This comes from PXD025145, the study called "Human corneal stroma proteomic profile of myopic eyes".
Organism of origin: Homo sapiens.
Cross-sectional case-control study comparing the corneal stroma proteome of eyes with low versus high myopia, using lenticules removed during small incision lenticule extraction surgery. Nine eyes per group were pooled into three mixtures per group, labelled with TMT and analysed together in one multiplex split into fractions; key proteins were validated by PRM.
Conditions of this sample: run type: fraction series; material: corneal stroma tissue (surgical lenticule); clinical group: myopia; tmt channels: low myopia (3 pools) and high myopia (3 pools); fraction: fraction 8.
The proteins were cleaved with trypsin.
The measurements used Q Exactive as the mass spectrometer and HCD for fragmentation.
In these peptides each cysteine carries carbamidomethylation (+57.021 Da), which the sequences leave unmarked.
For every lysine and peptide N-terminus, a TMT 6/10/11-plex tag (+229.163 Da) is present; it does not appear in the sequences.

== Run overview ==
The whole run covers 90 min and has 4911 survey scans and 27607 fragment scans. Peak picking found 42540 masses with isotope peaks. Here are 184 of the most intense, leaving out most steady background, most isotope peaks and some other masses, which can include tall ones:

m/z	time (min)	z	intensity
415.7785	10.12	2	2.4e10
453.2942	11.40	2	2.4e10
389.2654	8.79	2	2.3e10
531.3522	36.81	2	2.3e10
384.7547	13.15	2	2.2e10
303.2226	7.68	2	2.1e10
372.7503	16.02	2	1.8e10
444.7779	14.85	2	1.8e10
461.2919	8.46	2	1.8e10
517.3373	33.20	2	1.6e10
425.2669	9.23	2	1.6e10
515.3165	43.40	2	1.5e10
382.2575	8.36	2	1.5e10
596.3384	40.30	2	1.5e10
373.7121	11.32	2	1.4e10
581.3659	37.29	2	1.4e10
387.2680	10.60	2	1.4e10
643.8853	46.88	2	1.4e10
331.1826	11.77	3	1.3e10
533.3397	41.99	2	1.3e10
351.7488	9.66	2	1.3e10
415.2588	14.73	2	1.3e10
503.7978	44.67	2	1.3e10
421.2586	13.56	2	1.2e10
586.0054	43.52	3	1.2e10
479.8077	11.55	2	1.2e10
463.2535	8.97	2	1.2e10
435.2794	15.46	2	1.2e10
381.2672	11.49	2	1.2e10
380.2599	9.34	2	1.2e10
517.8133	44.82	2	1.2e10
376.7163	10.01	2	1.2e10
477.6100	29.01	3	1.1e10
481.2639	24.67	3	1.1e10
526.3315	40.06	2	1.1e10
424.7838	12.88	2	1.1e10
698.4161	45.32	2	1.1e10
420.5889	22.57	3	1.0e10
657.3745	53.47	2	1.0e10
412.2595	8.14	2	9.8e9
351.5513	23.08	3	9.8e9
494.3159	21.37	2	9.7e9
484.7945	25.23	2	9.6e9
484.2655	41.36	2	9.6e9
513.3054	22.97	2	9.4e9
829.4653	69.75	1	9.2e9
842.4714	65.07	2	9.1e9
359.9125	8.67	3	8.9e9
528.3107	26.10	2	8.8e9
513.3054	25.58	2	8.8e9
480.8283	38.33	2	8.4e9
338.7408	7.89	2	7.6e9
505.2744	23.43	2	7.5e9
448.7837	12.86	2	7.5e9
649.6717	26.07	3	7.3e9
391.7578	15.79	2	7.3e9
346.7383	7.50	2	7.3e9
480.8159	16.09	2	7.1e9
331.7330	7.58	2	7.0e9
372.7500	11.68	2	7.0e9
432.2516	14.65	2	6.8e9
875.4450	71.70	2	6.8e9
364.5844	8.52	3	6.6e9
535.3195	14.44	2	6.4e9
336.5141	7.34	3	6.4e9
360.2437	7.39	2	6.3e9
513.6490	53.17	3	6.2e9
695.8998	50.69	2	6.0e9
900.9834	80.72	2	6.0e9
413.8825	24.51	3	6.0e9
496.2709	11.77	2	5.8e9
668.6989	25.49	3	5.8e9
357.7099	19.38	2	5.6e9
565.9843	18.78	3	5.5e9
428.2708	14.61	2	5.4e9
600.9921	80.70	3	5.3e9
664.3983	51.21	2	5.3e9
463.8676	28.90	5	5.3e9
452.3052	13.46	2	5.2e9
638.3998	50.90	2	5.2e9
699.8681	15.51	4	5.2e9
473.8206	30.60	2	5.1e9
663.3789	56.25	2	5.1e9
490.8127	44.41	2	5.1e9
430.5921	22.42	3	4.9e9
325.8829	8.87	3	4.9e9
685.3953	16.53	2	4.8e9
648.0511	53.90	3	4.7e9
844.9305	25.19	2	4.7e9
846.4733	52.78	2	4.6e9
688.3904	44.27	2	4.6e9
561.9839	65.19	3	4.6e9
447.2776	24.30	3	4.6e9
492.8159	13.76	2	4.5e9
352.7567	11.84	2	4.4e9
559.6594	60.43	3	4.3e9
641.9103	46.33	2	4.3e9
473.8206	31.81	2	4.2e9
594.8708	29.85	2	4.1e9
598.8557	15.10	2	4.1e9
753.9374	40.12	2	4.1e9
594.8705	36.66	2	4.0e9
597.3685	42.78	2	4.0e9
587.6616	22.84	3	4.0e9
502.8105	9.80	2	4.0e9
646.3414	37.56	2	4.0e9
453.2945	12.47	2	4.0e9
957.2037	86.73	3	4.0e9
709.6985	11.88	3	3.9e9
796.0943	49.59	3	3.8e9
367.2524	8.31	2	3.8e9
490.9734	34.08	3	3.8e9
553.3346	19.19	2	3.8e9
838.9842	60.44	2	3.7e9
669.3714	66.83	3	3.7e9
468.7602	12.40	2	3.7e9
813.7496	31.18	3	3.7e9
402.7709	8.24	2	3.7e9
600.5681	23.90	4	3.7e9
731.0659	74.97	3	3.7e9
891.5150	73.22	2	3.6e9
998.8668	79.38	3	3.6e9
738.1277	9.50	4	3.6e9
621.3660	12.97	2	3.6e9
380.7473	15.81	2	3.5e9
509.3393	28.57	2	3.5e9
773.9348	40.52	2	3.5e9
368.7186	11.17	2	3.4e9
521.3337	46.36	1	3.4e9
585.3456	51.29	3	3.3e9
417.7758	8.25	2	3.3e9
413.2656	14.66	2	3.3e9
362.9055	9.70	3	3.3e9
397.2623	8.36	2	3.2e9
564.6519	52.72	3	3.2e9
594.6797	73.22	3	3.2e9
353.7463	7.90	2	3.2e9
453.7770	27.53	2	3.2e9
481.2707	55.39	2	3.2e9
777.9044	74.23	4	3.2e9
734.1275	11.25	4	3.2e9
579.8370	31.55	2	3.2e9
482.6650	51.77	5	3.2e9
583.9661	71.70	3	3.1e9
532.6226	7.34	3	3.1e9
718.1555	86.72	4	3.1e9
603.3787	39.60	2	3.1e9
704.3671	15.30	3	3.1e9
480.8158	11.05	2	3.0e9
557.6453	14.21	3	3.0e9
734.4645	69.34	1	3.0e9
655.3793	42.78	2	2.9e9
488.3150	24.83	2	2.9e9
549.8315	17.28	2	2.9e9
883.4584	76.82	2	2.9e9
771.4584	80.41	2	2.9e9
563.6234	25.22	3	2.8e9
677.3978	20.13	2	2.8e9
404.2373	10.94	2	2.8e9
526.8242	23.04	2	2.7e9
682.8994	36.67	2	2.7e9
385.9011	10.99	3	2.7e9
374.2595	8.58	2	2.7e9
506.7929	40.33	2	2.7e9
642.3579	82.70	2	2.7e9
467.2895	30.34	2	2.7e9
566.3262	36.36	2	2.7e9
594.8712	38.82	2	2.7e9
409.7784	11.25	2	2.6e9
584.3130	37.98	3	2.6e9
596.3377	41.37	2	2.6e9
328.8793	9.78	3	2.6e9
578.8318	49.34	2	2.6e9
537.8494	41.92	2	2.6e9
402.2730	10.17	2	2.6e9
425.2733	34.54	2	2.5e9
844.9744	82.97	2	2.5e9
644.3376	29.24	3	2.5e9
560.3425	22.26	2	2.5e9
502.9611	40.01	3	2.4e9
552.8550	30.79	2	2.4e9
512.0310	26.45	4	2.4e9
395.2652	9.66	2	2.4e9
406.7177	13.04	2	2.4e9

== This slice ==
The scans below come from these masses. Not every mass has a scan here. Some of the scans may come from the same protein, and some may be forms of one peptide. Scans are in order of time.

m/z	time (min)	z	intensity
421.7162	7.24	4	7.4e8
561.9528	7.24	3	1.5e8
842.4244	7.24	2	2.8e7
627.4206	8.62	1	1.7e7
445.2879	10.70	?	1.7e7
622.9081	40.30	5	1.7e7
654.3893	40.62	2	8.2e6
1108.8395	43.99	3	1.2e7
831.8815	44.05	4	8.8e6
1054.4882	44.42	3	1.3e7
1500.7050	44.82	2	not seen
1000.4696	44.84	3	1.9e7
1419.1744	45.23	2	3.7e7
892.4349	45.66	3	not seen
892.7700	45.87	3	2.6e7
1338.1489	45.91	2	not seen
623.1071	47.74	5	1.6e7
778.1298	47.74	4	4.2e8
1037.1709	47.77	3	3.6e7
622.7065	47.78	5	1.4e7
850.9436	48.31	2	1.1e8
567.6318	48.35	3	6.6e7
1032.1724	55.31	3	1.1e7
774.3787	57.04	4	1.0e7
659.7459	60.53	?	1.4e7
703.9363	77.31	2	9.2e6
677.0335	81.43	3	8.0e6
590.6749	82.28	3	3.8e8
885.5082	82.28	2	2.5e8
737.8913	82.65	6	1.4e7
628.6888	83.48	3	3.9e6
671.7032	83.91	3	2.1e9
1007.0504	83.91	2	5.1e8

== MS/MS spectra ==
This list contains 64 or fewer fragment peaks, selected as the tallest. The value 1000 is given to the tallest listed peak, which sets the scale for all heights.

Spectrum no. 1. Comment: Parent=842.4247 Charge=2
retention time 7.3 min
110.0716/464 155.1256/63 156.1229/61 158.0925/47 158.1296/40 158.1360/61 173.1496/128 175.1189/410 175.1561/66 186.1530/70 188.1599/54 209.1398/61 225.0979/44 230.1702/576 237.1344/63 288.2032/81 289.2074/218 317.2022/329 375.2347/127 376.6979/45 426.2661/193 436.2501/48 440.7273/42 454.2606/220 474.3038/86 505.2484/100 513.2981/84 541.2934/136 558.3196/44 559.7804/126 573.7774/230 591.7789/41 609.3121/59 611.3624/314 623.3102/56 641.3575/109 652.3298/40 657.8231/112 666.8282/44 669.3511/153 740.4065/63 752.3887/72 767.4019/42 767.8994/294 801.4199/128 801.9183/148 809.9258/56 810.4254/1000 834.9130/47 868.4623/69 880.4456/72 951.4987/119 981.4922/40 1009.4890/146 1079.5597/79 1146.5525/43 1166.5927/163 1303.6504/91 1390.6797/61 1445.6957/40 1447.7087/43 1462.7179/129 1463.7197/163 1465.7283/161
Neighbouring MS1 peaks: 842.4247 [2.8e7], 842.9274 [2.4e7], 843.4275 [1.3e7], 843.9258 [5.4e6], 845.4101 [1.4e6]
Proposed peptide: SHSQM(+15.99)QEHVSLR (99%)
Source protein: Collagen alpha-1(VI) chain (COL6A1, P12109)
Assignments:
110.0716,immonium H
158.0925,y1-NH3
175.1189,y1
230.1702,whole tag
288.2032,y2
289.2074,a1
317.2022,b1
375.2347,y3
426.2661,a2
436.2501,b2-H2O
454.2606,b2
474.3038,y4
513.2981,a3
541.2934,b3
611.3624,y5
641.3575,a4
652.3298,b4-NH3
669.3511,b4
740.4065,y6
752.3887,b5-CH4SO
810.4254,precursor-CH4SO++
868.4623,y7
880.4456,b6-CH4SO
951.4987,y8-CH4SO
1009.4890,b7-CH4SO
1079.5597,y9-CH4SO
1146.5525,b8-CH4SO
1166.5927,y10-CH4SO
1303.6504,y11-CH4SO

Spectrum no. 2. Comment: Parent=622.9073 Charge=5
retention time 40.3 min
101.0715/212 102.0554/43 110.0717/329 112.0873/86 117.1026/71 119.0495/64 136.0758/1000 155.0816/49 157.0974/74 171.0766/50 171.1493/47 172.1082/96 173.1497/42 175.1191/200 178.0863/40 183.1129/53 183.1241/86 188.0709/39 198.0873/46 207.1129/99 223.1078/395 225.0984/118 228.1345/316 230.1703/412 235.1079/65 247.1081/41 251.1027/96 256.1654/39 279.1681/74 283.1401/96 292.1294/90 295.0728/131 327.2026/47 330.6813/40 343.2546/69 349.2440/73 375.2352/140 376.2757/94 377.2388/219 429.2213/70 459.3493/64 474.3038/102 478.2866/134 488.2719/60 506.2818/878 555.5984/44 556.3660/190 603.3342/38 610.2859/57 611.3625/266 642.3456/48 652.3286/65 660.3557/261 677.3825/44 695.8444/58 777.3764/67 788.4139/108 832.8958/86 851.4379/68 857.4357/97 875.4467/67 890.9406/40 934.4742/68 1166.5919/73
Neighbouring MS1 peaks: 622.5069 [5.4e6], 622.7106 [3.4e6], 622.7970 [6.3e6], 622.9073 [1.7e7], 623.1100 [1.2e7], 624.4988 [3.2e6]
Proposed peptide: FEPGQSYAGVVQYSHSQM(+15.99)QEHVSLR at M+1 (85%)
Source protein: Collagen alpha-1(VI) chain (COL6A1, P12109)
Assignments:
101.0715,immonium Q
102.0554,immonium E
110.0717,immonium H
112.0873,immonium R-NH3
136.0758,immonium Y
155.0816,int PG
157.0974,int GV
175.1191,y1
207.1129,int YA-CO
223.1078,int SY-CO
225.0984,int SH
228.1345,int VQ
230.1703,whole tag
235.1079,int YA
251.1027,int SY
256.1654,int GVV
283.1401,int PGQ
292.1294,int QY
327.2026,int VVQ
349.2440,a1
375.2352,y3
377.2388,b1
474.3038,y4
478.2866,a2
488.2719,b2-H2O
506.2818,b2
603.3342,b3
611.3625,y5
642.3456,b4-H2O
660.3557,b4
788.4139,b5
851.4379,y7-NH3
857.4357,b6-H2O
875.4467,b6
1166.5919,y10-CH4SO

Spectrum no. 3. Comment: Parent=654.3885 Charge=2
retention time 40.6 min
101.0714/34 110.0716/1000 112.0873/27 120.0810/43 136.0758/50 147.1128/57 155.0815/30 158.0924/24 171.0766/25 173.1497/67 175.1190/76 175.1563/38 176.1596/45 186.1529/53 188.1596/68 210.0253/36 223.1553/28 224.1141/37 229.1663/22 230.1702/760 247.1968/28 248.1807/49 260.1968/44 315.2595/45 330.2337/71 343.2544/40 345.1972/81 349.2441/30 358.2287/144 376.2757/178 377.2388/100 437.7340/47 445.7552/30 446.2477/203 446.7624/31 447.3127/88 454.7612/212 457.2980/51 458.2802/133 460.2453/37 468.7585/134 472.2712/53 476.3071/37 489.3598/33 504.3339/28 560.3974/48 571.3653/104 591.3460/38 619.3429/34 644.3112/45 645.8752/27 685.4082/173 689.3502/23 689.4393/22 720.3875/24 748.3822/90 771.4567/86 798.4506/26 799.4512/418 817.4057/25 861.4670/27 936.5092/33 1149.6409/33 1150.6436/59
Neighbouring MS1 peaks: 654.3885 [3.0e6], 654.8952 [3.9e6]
Proposed peptide: QNFEIAK (85%)
Source protein: Collagen alpha-1(VI) chain (COL6A1, P12109)
Assignments:
101.0714,immonium Q
120.0810,immonium F
230.1702,whole tag
330.2337,a1
358.2287,b1
376.2757,y1
447.3127,y2
472.2712,b2
560.3974,y3
591.3460,a3
619.3429,b3
645.8752,precursor-NH3++
689.4393,y4
720.3875,a4
748.3822,b4
861.4670,b5

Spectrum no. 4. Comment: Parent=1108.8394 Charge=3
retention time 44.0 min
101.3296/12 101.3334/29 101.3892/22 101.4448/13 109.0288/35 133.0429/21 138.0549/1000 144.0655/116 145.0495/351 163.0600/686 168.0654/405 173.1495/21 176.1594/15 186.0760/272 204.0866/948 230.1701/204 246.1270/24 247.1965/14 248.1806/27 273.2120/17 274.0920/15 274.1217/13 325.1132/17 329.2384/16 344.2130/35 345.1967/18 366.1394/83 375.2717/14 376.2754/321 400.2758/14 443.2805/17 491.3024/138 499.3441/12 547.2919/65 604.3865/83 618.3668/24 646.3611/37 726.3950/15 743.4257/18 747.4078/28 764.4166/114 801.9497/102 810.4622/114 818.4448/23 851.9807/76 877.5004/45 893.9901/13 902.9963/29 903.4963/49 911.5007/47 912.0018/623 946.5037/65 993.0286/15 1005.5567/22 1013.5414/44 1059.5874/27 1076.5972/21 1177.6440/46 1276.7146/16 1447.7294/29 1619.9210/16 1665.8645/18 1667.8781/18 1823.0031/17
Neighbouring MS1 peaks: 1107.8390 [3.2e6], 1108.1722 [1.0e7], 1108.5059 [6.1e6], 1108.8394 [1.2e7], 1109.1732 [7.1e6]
Proposed peptide: N(+1702.58)VTAQICIDK at M+2 (90%)
Source protein: Collagen alpha-1(VI) chain (COL6A1, P12109)
Assignments:
133.0429,immonium C(cam)
138.0549,HexNAc fragment
144.0655,HexNAc fragment
168.0654,HexNAc-2H2O
186.0760,HexNAc-H2O
204.0866,HexNAc
230.1701,whole tag
246.1270,int IC-CO
274.1217,int IC
344.2130,b1
366.1394,HexHexNAc
376.2754,y1
443.2805,b2
491.3024,y2
604.3865,y3
726.3950,b5-NH3
743.4257,b5
764.4166,y4
810.4622,Y0++
877.5004,y5
912.0018,Y1++
1005.5567,y6
1013.5414,Y2++
1076.5972,y7
1177.6440,y8
1276.7146,y9
1619.9210,Y0
1823.0031,Y1

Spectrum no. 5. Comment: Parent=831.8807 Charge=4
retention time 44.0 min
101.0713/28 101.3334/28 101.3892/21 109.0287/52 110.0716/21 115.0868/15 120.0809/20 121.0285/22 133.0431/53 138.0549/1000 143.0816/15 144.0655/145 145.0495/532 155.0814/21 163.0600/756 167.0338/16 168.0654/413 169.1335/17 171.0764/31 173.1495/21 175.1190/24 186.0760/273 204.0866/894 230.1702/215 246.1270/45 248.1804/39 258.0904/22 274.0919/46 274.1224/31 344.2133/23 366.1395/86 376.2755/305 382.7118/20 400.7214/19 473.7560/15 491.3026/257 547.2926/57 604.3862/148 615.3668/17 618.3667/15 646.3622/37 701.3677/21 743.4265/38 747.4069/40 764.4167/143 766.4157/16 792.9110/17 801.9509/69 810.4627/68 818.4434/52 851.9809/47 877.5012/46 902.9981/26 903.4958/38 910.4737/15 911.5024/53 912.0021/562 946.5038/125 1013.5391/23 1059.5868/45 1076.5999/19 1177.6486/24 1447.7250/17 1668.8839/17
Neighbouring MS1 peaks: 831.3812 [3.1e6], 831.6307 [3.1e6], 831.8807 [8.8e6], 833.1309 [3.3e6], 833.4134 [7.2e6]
Proposed peptide: NVTAQICIDK carrying about 1703 Da of N-glycan of unsettled composition, taking the precursor as the M+2 isotope peak (90%)
Source protein: Collagen alpha-1(VI) chain (COL6A1, P12109)
Assignments:
101.0713,immonium Q
133.0431,immonium C(cam)
138.0549,HexNAc fragment
144.0655,HexNAc fragment
168.0654,HexNAc-2H2O
186.0760,HexNAc-H2O
204.0866,HexNAc
230.1702,whole tag
246.1270,int IC-CO
274.1224,int IC
344.2133,b1
366.1395,HexHexNAc
376.2755,y1
382.7118,y4++
491.3026,y2
604.3862,y3
615.3668,b4
743.4265,b5
764.4167,y4
810.4627,Y0++
877.5012,y5
912.0021,Y1++
1013.5391,Y2++
1076.5999,y7
1177.6486,y8

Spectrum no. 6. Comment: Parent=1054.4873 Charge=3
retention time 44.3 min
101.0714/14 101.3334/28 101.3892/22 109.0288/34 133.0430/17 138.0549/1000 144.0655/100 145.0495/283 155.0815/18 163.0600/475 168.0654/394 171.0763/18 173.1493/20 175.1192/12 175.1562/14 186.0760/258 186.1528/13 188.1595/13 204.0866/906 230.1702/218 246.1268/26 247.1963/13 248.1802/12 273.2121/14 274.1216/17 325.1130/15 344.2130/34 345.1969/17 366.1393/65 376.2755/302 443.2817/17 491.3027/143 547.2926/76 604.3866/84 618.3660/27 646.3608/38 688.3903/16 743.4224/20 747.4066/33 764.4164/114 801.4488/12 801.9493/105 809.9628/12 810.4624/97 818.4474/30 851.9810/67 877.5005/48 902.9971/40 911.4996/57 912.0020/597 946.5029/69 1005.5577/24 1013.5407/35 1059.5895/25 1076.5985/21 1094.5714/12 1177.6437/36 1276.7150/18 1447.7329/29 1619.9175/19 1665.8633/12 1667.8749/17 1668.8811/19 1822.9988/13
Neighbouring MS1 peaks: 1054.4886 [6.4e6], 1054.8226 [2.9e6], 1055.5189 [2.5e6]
Proposed peptide: N(+1540.53)VTAQICIDK at M+1 (90%)
Source protein: Collagen alpha-1(VI) chain (COL6A1, P12109)
Assignments:
101.0714,immonium Q
133.0430,immonium C(cam)
138.0549,HexNAc fragment
144.0655,HexNAc fragment
168.0654,HexNAc-2H2O
186.0760,HexNAc-H2O
204.0866,HexNAc
230.1702,whole tag
246.1268,int IC-CO
274.1216,int IC
344.2130,b1
366.1393,HexHexNAc
376.2755,y1
443.2817,b2
491.3027,y2
604.3866,y3
743.4224,b5
764.4164,y4
810.4624,Y0++
877.5005,y5
912.0020,Y1++
1005.5577,y6
1013.5407,Y2++
1076.5985,y7
1094.5714,Y3++
1177.6437,y8
1276.7150,y9
1619.9175,Y0
1822.9988,Y1

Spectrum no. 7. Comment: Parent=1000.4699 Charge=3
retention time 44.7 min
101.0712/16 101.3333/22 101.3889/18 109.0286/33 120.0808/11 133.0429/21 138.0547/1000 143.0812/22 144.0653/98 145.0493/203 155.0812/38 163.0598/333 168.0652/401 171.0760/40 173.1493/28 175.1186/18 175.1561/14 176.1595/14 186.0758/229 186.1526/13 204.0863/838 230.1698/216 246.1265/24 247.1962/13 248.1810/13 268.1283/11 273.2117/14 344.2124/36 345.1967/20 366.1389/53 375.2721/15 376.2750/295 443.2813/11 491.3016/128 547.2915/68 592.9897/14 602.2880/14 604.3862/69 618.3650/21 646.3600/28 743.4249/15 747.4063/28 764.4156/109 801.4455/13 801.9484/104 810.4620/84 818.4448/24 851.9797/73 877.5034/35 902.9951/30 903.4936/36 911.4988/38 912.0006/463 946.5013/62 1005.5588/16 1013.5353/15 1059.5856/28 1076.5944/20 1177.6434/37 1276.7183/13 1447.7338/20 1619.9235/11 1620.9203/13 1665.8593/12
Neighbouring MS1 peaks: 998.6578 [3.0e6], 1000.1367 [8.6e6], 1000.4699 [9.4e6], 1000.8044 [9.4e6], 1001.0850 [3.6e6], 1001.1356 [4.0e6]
Proposed peptide: N(+1378.48)VTAQICIDK at M+1 (90%)
Source protein: Collagen alpha-1(VI) chain (COL6A1, P12109)
Assignments:
101.0712,immonium Q
133.0429,immonium C(cam)
138.0547,HexNAc fragment
144.0653,HexNAc fragment
168.0652,HexNAc-2H2O
186.0758,HexNAc-H2O
204.0863,HexNAc
230.1698,whole tag
344.2124,b1
366.1389,HexHexNAc
376.2750,y1
443.2813,b2
491.3016,y2
604.3862,y3
743.4249,b5
764.4156,y4
810.4620,Y0++
877.5034,y5
912.0006,Y1++
1005.5588,y6
1013.5353,Y2++
1076.5944,y7
1177.6434,y8
1276.7183,y9
1619.9235,Y0
1620.9203,Y0 M+1

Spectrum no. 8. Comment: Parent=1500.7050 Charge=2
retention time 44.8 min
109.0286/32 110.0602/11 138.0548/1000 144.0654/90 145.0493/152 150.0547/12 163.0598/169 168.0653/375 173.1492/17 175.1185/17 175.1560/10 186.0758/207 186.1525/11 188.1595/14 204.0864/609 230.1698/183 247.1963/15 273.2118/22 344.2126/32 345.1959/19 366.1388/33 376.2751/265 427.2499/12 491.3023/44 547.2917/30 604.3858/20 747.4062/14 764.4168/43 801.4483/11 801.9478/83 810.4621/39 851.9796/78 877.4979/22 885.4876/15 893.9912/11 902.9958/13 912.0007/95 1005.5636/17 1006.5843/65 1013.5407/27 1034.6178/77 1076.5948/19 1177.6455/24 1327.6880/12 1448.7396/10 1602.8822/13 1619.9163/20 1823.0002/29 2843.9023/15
Proposed peptide: N(+1378.48)VTAQICIDK at M+2 (90%)
Source protein: Collagen alpha-1(VI) chain (COL6A1, P12109)
Assignments:
138.0548,HexNAc fragment
144.0654,HexNAc fragment
168.0653,HexNAc-2H2O
186.0758,HexNAc-H2O
204.0864,HexNAc
230.1698,whole tag
344.2126,b1
366.1388,HexHexNAc
376.2751,y1
491.3023,y2
604.3858,y3
764.4168,y4
810.4621,Y0++
877.4979,y5
912.0007,Y1++
1005.5636,y6
1013.5407,Y2++
1076.5948,y7
1177.6455,y8
1619.9163,Y0
1823.0002,Y1

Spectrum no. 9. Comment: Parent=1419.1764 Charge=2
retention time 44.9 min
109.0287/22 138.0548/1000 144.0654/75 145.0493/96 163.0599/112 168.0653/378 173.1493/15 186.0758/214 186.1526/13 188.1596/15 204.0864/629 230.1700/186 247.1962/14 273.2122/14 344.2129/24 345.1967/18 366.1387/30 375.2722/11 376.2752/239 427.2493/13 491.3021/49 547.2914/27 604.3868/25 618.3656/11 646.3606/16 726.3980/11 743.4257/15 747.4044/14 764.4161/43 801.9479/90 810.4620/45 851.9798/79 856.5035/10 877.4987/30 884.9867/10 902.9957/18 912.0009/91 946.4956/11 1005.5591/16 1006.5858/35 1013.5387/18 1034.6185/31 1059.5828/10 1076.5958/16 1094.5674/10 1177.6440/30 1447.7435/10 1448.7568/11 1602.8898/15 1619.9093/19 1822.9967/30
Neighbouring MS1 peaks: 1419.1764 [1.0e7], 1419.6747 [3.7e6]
Proposed peptide: N(+1216.42)VTAQICIDK at M+1 (90%)
Source protein: Collagen alpha-1(VI) chain (COL6A1, P12109)
Assignments:
138.0548,HexNAc fragment
144.0654,HexNAc fragment
168.0653,HexNAc-2H2O
186.0758,HexNAc-H2O
204.0864,HexNAc
230.1700,whole tag
344.2129,b1
366.1387,HexHexNAc
376.2752,y1
491.3021,y2
604.3868,y3
726.3980,b5-NH3
743.4257,b5
764.4161,y4
810.4620,Y0++
856.5035,b6
877.4987,y5
912.0009,Y1++
1005.5591,y6
1013.5387,Y2++
1076.5958,y7
1094.5674,Y3++
1177.6440,y8
1619.9093,Y0
1822.9967,Y1

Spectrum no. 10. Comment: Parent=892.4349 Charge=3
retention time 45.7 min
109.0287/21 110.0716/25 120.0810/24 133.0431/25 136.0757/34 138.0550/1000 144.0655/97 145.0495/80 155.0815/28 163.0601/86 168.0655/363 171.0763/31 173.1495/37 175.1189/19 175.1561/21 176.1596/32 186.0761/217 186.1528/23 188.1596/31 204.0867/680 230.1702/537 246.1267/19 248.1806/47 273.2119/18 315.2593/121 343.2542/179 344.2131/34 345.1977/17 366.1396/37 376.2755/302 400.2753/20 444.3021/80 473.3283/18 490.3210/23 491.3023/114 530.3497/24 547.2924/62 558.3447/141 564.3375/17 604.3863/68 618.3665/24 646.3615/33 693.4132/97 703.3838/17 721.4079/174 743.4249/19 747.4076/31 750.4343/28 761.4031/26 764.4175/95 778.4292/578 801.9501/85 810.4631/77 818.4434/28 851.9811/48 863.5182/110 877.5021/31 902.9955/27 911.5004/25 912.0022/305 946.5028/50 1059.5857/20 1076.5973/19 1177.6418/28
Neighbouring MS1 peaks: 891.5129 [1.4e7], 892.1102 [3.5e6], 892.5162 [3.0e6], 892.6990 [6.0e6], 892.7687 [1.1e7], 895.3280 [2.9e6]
Proposed peptide: N(+1054.37)VTAQICIDK at M+1 (90%)
Source protein: Collagen alpha-1(VI) chain (COL6A1, P12109)
Assignments:
133.0431,immonium C(cam)
138.0550,HexNAc fragment
144.0655,HexNAc fragment
168.0655,HexNAc-2H2O
186.0761,HexNAc-H2O
204.0867,HexNAc
230.1702,whole tag
344.2131,b1
366.1396,HexHexNAc
376.2755,y1
491.3023,y2
604.3863,y3
743.4249,b5
764.4175,y4
810.4631,Y0++
877.5021,y5
912.0022,Y1++
1076.5973,y7
1177.6418,y8

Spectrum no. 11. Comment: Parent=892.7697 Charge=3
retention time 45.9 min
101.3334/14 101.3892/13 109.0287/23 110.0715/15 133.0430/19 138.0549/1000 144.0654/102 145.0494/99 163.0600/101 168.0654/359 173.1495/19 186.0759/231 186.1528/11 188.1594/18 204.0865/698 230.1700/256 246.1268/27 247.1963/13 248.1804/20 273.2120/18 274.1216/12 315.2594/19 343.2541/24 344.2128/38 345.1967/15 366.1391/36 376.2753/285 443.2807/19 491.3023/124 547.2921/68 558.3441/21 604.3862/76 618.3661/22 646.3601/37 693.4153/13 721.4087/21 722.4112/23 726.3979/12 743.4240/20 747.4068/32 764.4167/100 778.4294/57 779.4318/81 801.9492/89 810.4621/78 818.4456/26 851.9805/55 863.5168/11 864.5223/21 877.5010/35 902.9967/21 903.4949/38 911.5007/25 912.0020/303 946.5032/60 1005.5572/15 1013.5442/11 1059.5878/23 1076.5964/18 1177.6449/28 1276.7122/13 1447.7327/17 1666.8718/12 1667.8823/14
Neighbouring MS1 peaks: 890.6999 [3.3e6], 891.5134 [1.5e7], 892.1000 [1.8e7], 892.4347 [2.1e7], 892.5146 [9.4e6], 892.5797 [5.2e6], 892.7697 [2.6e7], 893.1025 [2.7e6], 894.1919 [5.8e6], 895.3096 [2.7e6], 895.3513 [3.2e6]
Proposed peptide: N(+1054.37)VTAQICIDK at M+2 (90%)
Source protein: Collagen alpha-1(VI) chain (COL6A1, P12109)
Assignments:
133.0430,immonium C(cam)
138.0549,HexNAc fragment
144.0654,HexNAc fragment
168.0654,HexNAc-2H2O
186.0759,HexNAc-H2O
204.0865,HexNAc
230.1700,whole tag
246.1268,int IC-CO
274.1216,int IC
344.2128,b1
366.1391,HexHexNAc
376.2753,y1
443.2807,b2
491.3023,y2
604.3862,y3
726.3979,b5-NH3
743.4240,b5
764.4167,y4
810.4621,Y0++
877.5010,y5
912.0020,Y1++
1005.5572,y6
1013.5442,Y2++
1076.5964,y7
1177.6449,y8
1276.7122,y9

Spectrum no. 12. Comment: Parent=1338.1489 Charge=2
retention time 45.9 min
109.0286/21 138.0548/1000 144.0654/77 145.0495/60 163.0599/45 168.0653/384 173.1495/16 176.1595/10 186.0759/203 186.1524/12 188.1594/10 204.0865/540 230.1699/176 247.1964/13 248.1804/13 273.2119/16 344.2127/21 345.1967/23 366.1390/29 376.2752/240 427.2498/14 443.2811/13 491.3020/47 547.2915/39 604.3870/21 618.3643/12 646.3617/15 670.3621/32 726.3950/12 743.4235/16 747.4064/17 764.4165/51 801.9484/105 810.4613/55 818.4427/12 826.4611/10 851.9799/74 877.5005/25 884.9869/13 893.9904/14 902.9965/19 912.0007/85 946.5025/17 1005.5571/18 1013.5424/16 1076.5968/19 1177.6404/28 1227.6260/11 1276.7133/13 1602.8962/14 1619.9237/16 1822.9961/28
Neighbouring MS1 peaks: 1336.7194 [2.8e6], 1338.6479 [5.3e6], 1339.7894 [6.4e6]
Proposed peptide: N(+1054.37)VTAQICIDK at M+1 (90%)
Source protein: Collagen alpha-1(VI) chain (COL6A1, P12109)
Assignments:
138.0548,HexNAc fragment
144.0654,HexNAc fragment
168.0653,HexNAc-2H2O
186.0759,HexNAc-H2O
204.0865,HexNAc
230.1699,whole tag
344.2127,b1
366.1390,HexHexNAc
376.2752,y1
443.2811,b2
491.3020,y2
604.3870,y3
726.3950,b5-NH3
743.4235,b5
764.4165,y4
810.4613,Y0++
877.5005,y5
912.0007,Y1++
1005.5571,y6
1013.5424,Y2++
1076.5968,y7
1177.6404,y8
1227.6260,b9-NH3
1276.7133,y9
1619.9237,Y0
1822.9961,Y1

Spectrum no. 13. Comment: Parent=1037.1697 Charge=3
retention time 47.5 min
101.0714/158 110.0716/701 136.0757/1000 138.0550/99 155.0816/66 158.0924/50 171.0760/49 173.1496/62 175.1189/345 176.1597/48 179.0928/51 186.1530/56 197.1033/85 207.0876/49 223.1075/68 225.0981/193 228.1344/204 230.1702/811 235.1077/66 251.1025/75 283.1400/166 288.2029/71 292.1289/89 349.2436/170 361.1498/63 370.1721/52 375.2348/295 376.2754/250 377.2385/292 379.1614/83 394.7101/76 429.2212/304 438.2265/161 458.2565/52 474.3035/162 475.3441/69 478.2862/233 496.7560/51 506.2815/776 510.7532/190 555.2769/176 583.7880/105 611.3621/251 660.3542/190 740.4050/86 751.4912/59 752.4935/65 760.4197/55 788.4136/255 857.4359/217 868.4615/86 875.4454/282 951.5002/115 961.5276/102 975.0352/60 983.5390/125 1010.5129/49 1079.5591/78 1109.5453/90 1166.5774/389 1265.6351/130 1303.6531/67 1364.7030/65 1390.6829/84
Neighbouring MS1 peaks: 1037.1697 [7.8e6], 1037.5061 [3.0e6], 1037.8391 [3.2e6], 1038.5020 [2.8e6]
Compared with scan 1, this peptide measures about 1425.65 Da heavier. Recurring here: scan 1's y1, y2, y3, y4, y5, y6 and y7.
Proposed peptide: FEPGQSYAGVVQYSHSQM(+15.99)QEHVSLR (99%)
Source protein: Collagen alpha-1(VI) chain (COL6A1, P12109)
Assignments:
101.0714,immonium Q
110.0716,immonium H
136.0757,immonium Y
155.0816,int PG
158.0924,y1-NH3
175.1189,y1
197.1033,int SH-CO
207.0876,int SH-H2O
223.1075,int SY-CO
225.0981,int SH
228.1344,int VQ
230.1702,whole tag
235.1077,int YA
251.1025,int SY
283.1400,int PGQ
288.2029,y2
292.1289,int QY
349.2436,a1
361.1498,int QSY-H2O
370.1721,int PGQS
375.2348,y3
377.2385,b1
379.1614,int QSY
474.3035,y4
478.2862,a2
506.2815,b2
611.3621,y5
660.3542,b4
740.4050,y6
760.4197,a5
788.4136,b5
857.4359,b6-H2O
868.4615,y7
875.4454,b6
951.5002,y8-CH4SO
1079.5591,y9-CH4SO
1109.5453,b8
1166.5774,b9
1265.6351,b10
1303.6531,y11-CH4SO
1364.7030,b11
1390.6829,y12-CH4SO

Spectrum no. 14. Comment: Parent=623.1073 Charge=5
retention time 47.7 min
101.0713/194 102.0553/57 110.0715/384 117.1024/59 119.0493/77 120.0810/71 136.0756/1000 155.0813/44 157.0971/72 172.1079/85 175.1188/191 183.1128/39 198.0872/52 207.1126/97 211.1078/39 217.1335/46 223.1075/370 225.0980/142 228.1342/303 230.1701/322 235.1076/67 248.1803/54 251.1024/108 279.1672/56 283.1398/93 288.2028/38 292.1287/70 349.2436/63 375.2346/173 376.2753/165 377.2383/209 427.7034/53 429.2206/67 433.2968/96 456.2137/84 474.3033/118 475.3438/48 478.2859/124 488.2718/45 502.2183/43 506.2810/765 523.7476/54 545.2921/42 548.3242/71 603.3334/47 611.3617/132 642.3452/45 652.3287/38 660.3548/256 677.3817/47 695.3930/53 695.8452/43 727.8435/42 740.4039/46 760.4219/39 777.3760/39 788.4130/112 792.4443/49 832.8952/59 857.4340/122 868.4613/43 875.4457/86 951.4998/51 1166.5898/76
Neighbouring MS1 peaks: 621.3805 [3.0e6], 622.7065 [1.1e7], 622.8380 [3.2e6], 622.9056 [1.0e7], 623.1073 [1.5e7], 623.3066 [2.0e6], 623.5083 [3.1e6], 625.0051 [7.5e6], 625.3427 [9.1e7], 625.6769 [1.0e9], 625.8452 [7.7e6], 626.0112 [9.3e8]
Proposed peptide: FEPGQSYAGVVQYSHSQM(+15.99)QEHVSLR at M+2 (95%); FEPGQSYAGVVQYSH(+15.99)SQMQEHVSLR at M+2 (5%)
The fragments leave the site open.
Source protein: Collagen alpha-1(VI) chain (COL6A1, P12109)
Assignments for the first candidate:
101.0713,immonium Q
102.0553,immonium E
110.0715,immonium H
120.0810,immonium F
136.0756,immonium Y
155.0813,int PG
157.0971,int GV
175.1188,y1
207.1126,int YA-CO
223.1075,int SY-CO
225.0980,int SH
228.1342,int VQ
230.1701,whole tag
235.1076,int YA
251.1024,int SY
283.1398,int PGQ
288.2028,y2
292.1287,int QY
349.2436,a1
375.2346,y3
377.2383,b1
474.3033,y4
478.2859,a2
488.2718,b2-H2O
506.2810,b2
603.3334,b3
611.3617,y5
642.3452,b4-H2O
660.3548,b4
695.8452,y12-CH4SO++
727.8435,y12++
740.4039,y6
760.4219,a5
788.4130,b5
857.4340,b6-H2O
868.4613,y7
875.4457,b6
951.4998,y8-CH4SO
1166.5898,y10-CH4SO

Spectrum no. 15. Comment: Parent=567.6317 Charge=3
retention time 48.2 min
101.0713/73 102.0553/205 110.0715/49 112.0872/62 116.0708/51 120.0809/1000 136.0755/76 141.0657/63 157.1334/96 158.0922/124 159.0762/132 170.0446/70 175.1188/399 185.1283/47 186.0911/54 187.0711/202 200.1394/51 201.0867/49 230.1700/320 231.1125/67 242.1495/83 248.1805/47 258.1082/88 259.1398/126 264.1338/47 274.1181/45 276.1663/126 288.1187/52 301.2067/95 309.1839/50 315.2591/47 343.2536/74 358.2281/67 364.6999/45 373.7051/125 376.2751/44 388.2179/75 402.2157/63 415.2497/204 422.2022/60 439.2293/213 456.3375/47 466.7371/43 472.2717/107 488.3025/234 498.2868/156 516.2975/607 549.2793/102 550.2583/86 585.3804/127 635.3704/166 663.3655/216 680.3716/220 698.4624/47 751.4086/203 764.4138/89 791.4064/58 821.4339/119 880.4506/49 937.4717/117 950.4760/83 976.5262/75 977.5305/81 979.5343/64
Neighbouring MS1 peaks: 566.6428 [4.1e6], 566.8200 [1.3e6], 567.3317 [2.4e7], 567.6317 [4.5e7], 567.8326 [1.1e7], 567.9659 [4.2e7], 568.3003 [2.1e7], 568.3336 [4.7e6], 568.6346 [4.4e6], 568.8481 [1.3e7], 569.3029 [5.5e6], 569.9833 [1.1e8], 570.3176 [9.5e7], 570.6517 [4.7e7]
Proposed peptide: AGGTFTGEALQYTR (99%)
Source protein: Collagen alpha-1(VI) chain (COL6A1, P12109)
Assignments:
101.0713,immonium Q
102.0553,immonium E
112.0872,immonium R-NH3
120.0809,immonium F
136.0755,immonium Y
141.0657,int GT-H2O
157.1334,int AL-CO
158.0922,y1-NH3
159.0762,int GT
175.1188,y1
185.1283,int AL
187.0711,int GE
201.0867,int EA
230.1700,whole tag
242.1495,int LQ
258.1082,int GEA
259.1398,y2-NH3
276.1663,y2
288.1187,int TGE
301.2067,b1
358.2281,b2
415.2497,b3
422.2022,y3-NH3
439.2293,y3
488.3025,a4
498.2868,b4-H2O
516.2975,b4
549.2793,y4-H2O
550.2583,y4-NH3
635.3704,a5
663.3655,b5
680.3716,y5
751.4086,y6
764.4138,b6
821.4339,b7
880.4506,y7
937.4717,y8
950.4760,b8

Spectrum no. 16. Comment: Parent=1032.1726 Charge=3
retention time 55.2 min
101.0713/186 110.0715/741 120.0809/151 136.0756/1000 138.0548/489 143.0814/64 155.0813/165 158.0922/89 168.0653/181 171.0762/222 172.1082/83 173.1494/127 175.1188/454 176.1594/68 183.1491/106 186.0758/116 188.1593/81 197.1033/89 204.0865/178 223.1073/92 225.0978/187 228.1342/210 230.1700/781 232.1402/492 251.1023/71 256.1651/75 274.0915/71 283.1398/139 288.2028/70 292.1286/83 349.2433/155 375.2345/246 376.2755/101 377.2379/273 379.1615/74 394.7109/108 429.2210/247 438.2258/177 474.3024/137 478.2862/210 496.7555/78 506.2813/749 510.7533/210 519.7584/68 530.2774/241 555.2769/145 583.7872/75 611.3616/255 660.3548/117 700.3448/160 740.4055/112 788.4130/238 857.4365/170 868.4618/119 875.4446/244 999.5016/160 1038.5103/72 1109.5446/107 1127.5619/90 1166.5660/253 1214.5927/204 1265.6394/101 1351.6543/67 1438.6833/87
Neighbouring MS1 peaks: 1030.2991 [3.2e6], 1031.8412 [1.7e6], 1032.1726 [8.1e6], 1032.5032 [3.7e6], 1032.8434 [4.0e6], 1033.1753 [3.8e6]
Proposed peptide: FEPGQSYAGVVQYSHSQMQEHVSLR at M+1 (98%)
Source protein: Collagen alpha-1(VI) chain (COL6A1, P12109)
Assignments:
101.0713,immonium Q
110.0715,immonium H
120.0809,immonium F
136.0756,immonium Y
155.0813,int PG
158.0922,y1-NH3
175.1188,y1
197.1033,int SH-CO
223.1073,int SY-CO
225.0978,int SH
228.1342,int VQ
230.1700,whole tag
251.1023,int SY
256.1651,int GVV
283.1398,int PGQ
288.2028,y2
292.1286,int QY
349.2433,a1
375.2345,y3
377.2379,b1
379.1615,int QSY
474.3024,y4
478.2862,a2
506.2813,b2
555.2769,y9-H2O++
611.3616,y5
660.3548,b4
740.4055,y6
788.4130,b5
857.4365,b6-H2O
868.4618,y7
875.4446,b6
999.5016,y8
1038.5103,b7
1109.5446,b8
1127.5619,y9
1166.5660,b9
1214.5927,y10
1265.6394,b10
1351.6543,y11
1438.6833,y12

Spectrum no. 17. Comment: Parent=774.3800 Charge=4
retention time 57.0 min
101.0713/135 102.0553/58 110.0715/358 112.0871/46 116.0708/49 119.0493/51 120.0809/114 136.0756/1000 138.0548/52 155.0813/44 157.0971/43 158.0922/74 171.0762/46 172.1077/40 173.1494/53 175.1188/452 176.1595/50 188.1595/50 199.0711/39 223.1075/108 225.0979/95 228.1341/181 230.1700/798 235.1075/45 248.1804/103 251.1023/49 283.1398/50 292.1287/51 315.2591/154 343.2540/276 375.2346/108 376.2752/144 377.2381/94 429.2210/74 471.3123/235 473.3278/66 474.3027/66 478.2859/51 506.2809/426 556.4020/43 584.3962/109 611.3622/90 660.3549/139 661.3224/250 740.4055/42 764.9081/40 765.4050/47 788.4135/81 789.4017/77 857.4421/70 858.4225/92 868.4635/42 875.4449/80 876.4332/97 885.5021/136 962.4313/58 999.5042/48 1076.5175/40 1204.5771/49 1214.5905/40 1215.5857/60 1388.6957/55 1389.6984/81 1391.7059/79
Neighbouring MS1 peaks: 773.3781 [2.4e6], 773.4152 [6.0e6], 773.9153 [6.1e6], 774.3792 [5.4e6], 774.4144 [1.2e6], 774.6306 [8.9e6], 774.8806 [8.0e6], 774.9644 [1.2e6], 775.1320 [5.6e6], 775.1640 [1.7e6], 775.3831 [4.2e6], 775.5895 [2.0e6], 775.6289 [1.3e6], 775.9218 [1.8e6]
Proposed peptide: FEPGQSYAGVVQYSHSQMQEHVSLR at M+1 (60%); FEPGQSYAGVVQYSHSQ(+0.98)MQEHVSLR (25%)
A deamidated peptide is hard to tell from a heavier isotope of the unmodified one.
Source protein: Collagen alpha-1(VI) chain (COL6A1, P12109), if the peptide is right
Assignments for the first candidate:
101.0713,immonium Q
102.0553,immonium E
110.0715,immonium H
112.0871,immonium R-NH3
120.0809,immonium F
136.0756,immonium Y
155.0813,int PG
157.0971,int GV
158.0922,y1-NH3
175.1188,y1
223.1075,int SY-CO
225.0979,int SH
228.1341,int VQ
230.1700,whole tag
235.1075,int YA
251.1023,int SY
283.1398,int PGQ
292.1287,int QY
375.2346,y3
377.2381,b1
474.3027,y4
478.2859,a2
506.2809,b2
611.3622,y5
660.3549,b4
740.4055,y6
788.4135,b5
857.4421,b6-H2O
858.4225,b6-NH3
868.4635,y7
875.4449,b6
999.5042,y8
1214.5905,y10
1215.5857,y10 M+1

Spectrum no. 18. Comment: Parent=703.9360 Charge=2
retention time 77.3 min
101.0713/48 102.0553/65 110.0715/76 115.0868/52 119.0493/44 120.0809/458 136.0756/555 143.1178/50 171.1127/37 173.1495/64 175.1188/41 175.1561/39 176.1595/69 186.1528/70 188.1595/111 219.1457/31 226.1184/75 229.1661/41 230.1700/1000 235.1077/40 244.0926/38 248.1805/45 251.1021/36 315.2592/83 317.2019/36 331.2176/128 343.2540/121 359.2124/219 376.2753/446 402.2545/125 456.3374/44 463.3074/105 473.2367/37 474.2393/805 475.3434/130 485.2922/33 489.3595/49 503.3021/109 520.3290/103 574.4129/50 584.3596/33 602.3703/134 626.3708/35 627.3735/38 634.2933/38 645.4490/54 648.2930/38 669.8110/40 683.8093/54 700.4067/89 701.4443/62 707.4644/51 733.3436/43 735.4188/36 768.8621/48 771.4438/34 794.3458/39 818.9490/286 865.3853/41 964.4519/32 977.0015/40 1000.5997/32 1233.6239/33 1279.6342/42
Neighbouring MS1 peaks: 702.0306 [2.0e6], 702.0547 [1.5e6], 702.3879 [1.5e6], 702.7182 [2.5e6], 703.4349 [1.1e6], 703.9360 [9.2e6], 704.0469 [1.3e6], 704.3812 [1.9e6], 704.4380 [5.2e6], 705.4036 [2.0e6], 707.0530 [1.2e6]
Proposed peptide: LLEDAFLK (80%)
Source protein: Collagen alpha-1(VI) chain (COL6A1, P12109), if the peptide is right
Assignments:
102.0553,immonium E
120.0809,immonium F
230.1700,whole tag
315.2592,a1
343.2540,b1
376.2753,y1
456.3374,b2
489.3595,y2
700.4067,b4
707.4644,y4
771.4438,b5

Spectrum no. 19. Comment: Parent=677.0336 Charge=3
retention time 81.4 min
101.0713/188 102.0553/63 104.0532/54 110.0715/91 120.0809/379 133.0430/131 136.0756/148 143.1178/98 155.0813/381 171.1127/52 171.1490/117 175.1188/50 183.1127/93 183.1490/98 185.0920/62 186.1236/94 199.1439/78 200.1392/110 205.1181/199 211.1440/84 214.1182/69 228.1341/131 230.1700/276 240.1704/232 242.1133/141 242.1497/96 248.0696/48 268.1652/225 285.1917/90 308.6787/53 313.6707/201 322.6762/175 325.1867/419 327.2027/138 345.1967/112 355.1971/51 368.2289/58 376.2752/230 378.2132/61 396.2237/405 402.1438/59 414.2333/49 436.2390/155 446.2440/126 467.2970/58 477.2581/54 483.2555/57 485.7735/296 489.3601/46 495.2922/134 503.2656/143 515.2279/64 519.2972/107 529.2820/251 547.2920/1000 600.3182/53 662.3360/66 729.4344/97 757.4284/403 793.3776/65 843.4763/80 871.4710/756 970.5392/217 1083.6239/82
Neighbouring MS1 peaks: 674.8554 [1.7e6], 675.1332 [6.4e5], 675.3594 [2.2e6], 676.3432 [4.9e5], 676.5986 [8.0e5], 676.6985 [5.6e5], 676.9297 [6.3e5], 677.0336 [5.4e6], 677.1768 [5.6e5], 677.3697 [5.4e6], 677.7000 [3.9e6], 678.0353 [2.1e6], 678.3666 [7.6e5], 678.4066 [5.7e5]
Proposed peptide: DTTPLNVLCSPGIQVVS (99%)
Source protein: Collagen alpha-1(VI) chain (COL6A1, P12109)
Assignments:
101.0713,immonium Q
133.0430,immonium C(cam)
205.1181,y2
230.1700,whole tag
242.1133,int SPG
268.1652,int PGI
325.1867,int PLN
327.2027,int LNV
345.1967,b1
355.1971,int SPGI
396.2237,int PGIQ
402.1438,int CSPG
414.2333,y4-H2O
446.2440,b2
495.2922,int PGIQV
519.2972,a3
529.2820,b3-H2O
547.2920,b3
729.4344,a5
757.4284,b5
843.4763,a6
871.4710,b6
970.5392,b7
1083.6239,b8

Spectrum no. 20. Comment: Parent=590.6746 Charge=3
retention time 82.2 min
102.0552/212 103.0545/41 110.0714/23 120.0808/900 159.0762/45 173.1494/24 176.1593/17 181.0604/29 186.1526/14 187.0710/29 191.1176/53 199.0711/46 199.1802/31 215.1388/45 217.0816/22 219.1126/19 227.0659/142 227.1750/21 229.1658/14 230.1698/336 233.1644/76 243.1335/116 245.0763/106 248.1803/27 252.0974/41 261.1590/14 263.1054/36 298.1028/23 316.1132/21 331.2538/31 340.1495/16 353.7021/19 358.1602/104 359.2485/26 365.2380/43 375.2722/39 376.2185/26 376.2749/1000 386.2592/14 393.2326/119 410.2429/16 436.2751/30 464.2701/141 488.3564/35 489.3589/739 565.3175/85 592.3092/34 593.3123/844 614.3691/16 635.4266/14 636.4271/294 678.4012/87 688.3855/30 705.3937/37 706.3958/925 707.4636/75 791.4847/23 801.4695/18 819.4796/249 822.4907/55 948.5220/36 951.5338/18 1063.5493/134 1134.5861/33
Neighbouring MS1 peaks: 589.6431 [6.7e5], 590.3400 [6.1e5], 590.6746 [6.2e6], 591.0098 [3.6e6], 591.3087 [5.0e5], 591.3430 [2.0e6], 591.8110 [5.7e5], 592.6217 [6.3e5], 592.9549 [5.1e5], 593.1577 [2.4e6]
Proposed peptide: YAELLEDAFLK (99%)
Source protein: Collagen alpha-1(VI) chain (COL6A1, P12109)
Assignments:
102.0552,immonium E
120.0808,immonium F
159.0762,int DA-CO
187.0710,int DA
191.1176,int AF-CO
199.1802,int LL-CO
215.1388,int EL-CO
217.0816,int ED-CO
219.1126,int AF
227.0659,int ED-H2O
227.1750,int LL
230.1698,whole tag
233.1644,int FL-CO
243.1335,int EL
245.0763,int ED
261.1590,int FL
298.1028,int EDA-H2O
316.1132,int EDA
340.1495,int LED-H2O
358.1602,int LED
359.2485,y1-NH3
365.2380,a1
376.2749,y1
393.2326,b1
436.2751,a2
464.2701,b2
489.3589,y2
565.3175,a3
593.3123,b3
636.4271,y3
678.4012,a4
688.3855,b4-H2O
706.3958,b4
707.4636,y4
791.4847,a5
801.4695,b5-H2O
819.4796,b5
822.4907,y5
948.5220,b6
951.5338,y6
1063.5493,b7
1134.5861,b8

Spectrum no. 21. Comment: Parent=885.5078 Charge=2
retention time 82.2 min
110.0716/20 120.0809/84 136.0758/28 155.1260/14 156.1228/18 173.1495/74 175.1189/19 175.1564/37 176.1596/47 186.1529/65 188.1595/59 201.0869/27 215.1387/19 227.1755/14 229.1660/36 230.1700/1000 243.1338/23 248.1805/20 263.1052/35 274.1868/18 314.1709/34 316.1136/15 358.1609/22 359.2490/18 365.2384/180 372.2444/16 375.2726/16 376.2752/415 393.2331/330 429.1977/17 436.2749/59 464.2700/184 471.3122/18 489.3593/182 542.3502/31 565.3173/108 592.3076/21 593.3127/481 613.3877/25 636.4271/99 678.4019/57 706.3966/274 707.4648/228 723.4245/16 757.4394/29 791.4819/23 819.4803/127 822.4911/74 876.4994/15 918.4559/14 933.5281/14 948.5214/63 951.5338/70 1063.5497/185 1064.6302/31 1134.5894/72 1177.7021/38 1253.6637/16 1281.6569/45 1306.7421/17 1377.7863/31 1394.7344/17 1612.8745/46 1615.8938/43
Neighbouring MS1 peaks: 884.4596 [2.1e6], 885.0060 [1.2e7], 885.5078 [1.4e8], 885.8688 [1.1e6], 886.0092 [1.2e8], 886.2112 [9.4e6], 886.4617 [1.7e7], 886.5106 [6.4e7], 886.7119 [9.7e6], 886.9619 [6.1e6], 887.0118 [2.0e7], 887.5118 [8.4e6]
The same neutral mass as scan 20, in a different charge state and at about the same time. Shared peaks include that scan's b7, b8, y1, y2, y3, y4, y5 and y6.
Proposed peptide: YAELLEDAFLK (99%)
Source protein: Collagen alpha-1(VI) chain (COL6A1, P12109)
Assignments:
120.0809,immonium F
136.0758,immonium Y
201.0869,int AE
215.1387,int EL-CO
227.1755,int LL
230.1700,whole tag
243.1338,int EL
314.1709,int AEL
316.1136,int EDA
358.1609,int LED
359.2490,y1-NH3
365.2384,a1
376.2752,y1
393.2331,b1
429.1977,int LEDA
436.2749,a2
464.2700,b2
489.3593,y2
565.3173,a3
593.3127,b3
636.4271,y3
678.4019,a4
706.3966,b4
707.4648,y4
791.4819,a5
819.4803,b5
822.4911,y5
876.4994,precursor-H2O++
933.5281,y6-H2O
948.5214,b6
951.5338,y6
1063.5497,b7
1134.5894,b8
1177.7021,y8
1253.6637,a9
1281.6569,b9
1306.7421,y9
1377.7863,y10
1394.7344,b10

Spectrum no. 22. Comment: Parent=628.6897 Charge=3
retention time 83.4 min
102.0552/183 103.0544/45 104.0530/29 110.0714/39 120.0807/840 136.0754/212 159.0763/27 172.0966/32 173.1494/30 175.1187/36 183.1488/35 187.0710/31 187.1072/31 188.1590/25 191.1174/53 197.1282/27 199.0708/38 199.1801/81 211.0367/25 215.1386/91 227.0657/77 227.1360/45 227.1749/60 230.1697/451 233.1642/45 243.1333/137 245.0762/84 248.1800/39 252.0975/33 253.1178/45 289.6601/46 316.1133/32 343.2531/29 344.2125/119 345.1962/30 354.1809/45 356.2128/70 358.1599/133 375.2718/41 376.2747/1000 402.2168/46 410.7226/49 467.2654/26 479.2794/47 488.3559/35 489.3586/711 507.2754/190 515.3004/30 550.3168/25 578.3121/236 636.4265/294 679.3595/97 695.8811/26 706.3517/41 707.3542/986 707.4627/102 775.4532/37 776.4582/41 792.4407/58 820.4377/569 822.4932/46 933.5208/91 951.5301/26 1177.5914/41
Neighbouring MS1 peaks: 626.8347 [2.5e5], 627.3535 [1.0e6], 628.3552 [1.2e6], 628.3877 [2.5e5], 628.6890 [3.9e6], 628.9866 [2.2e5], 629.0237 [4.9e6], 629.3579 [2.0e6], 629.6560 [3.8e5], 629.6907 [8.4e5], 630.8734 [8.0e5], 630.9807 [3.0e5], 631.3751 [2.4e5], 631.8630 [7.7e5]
Against scan 20, this peptide measures about 114.05 Da heavier. Recurring here: scan 20's y1, y2, y3, y4, y5 and y6. Moved by the same mass: that scan's b1 to 507.2754 (b2 here), b2 to 578.3121 (b3 here), b3 to 707.3542 (b4 here), b4 to 820.4377 (b5 here), b5 to 933.5208 (b6 here).
Proposed peptide: NYAELLEDAFLK (99%)
Source protein: Collagen alpha-1(VI) chain (COL6A1, P12109)
Assignments:
102.0552,immonium E
120.0807,immonium F
136.0754,immonium Y
159.0763,int DA-CO
187.0710,int DA
199.1801,int LL-CO
215.1386,int EL-CO
227.0657,int ED-H2O
227.1749,int LL
230.1697,whole tag
243.1333,int EL
245.0762,int ED
316.1133,int EDA
344.2125,b1
358.1599,int LED
376.2747,y1
467.2654,y6-H2O++
479.2794,a2
489.3586,y2
507.2754,b2
550.3168,a3
578.3121,b3
636.4265,y3
679.3595,a4
707.3542,b4
707.4627,y4
792.4407,a5
820.4377,b5
822.4932,y5
933.5208,b6
951.5301,y6
1177.5914,b8

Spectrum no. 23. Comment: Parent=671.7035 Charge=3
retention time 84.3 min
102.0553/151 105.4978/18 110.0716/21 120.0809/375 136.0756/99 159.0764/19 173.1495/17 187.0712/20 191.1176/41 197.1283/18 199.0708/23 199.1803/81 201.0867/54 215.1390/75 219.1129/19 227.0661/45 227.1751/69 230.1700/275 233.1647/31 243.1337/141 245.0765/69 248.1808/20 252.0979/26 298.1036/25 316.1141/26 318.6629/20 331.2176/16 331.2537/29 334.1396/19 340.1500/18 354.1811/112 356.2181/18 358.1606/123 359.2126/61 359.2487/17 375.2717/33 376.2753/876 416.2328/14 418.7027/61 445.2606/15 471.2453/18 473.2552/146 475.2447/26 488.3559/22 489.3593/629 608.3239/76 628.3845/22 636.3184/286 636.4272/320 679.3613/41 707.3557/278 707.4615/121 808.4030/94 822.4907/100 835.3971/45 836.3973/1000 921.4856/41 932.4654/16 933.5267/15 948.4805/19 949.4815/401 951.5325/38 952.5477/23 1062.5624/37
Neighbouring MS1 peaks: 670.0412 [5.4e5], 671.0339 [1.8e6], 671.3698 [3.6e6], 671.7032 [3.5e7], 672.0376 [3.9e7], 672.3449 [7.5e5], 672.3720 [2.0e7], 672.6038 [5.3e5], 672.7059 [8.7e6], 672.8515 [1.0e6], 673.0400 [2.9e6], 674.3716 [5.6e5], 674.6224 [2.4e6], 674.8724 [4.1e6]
Relative to scan 22, the neutral mass is about 129.04 Da heavier. Shared peaks include that scan's y1, y2, y3, y4, y5 and y6. Shifted by that mass: that scan's b1 to 473.2552 (b2 here), b2 to 636.3184 (b3 here), b3 to 707.3557 (b4 here), b4 to 836.3973 (b5 here), b5 to 949.4815 (b6 here).
Proposed peptide: ENYAELLEDAFLK (99%)
Source protein: Collagen alpha-1(VI) chain (COL6A1, P12109)
Assignments:
102.0553,immonium E
120.0809,immonium F
136.0756,immonium Y
159.0764,int DA-CO
187.0712,int DA
191.1176,int AF-CO
199.1803,int LL-CO
201.0867,int AE
215.1390,int EL-CO
219.1129,int AF
227.0661,int ED-H2O
227.1751,int LL
230.1700,whole tag
243.1337,int EL
245.0765,int ED
298.1036,int EDA-H2O
316.1141,int EDA
331.2176,a1
334.1396,int DAF
340.1500,int LED-H2O
356.2181,int ELL
358.1606,int LED
359.2126,b1
359.2487,y1-NH3
376.2753,y1
445.2606,a2
471.2453,int LLED
473.2552,b2
489.3593,y2
608.3239,a3
636.3184,b3
636.4272,y3
679.3613,a4
707.3557,b4
707.4615,y4
808.4030,a5
822.4907,y5
836.3973,b5
921.4856,a6
933.5267,y6-H2O
949.4815,b6
951.5325,y6
1062.5624,b7

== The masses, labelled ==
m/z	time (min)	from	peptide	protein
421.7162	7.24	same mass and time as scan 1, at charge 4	SHSQM(+15.99)QEHVSLR	COL6A1
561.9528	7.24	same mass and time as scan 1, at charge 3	SHSQM(+15.99)QEHVSLR	COL6A1
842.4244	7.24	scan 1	SHSQM(+15.99)QEHVSLR	COL6A1
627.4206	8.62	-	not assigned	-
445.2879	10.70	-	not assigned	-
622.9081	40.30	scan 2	FEPGQSYAGVVQYSHSQM(+15.99)QEHVSLR at M+1	COL6A1
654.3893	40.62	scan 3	QNFEIAK	COL6A1
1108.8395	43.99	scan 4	N(+1702.58)VTAQICIDK at M+2	COL6A1
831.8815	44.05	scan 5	NVTAQICIDK carrying about 1703 Da of N-glycan of unsettled composition, taking the precursor as the M+2 isotope peak	COL6A1
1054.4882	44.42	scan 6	N(+1540.53)VTAQICIDK at M+1	COL6A1
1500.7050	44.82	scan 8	N(+1378.48)VTAQICIDK at M+2	COL6A1
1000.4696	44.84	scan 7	N(+1378.48)VTAQICIDK at M+1	COL6A1
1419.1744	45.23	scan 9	N(+1216.42)VTAQICIDK at M+1	COL6A1
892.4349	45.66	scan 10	N(+1054.37)VTAQICIDK at M+1	COL6A1
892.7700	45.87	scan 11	N(+1054.37)VTAQICIDK at M+2	COL6A1
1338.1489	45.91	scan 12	N(+1054.37)VTAQICIDK at M+1	COL6A1
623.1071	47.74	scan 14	FEPGQSYAGVVQYSHSQM(+15.99)QEHVSLR at M+2 (site uncertain)	COL6A1
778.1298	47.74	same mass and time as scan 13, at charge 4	FEPGQSYAGVVQYSHSQM(+15.99)QEHVSLR	COL6A1
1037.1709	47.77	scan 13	FEPGQSYAGVVQYSHSQM(+15.99)QEHVSLR	COL6A1
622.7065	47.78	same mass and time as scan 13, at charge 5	FEPGQSYAGVVQYSHSQM(+15.99)QEHVSLR	COL6A1
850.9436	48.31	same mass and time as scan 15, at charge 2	AGGTFTGEALQYTR	COL6A1
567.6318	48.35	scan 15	AGGTFTGEALQYTR	COL6A1
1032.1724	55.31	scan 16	FEPGQSYAGVVQYSHSQMQEHVSLR at M+1	COL6A1
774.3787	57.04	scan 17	FEPGQSYAGVVQYSHSQMQEHVSLR at M+1 (uncertain)	COL6A1, if the peptide is right
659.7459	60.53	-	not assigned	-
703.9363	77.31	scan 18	LLEDAFLK (uncertain)	COL6A1, if the peptide is right
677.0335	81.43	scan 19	DTTPLNVLCSPGIQVVS	COL6A1
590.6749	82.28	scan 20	YAELLEDAFLK	COL6A1
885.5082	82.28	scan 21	YAELLEDAFLK	COL6A1
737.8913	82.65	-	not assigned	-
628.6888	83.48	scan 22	NYAELLEDAFLK	COL6A1
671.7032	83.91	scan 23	ENYAELLEDAFLK	COL6A1
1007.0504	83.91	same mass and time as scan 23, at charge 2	ENYAELLEDAFLK	COL6A1

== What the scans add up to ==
- Scans 1, 2, 3, 4, 5, 6, 7, 8, 9, 10, 11, 12, 13, 14, 15, 16, 19, 20, 21, 22 and 23: 9 peptides of Collagen alpha-1(VI) chain (COL6A1, P12109). These scans cover residues 629-635, 653-677, 698-711, 737-753 and 791-813 of its 1028 residues. Scans 17 and 18 may belong here too.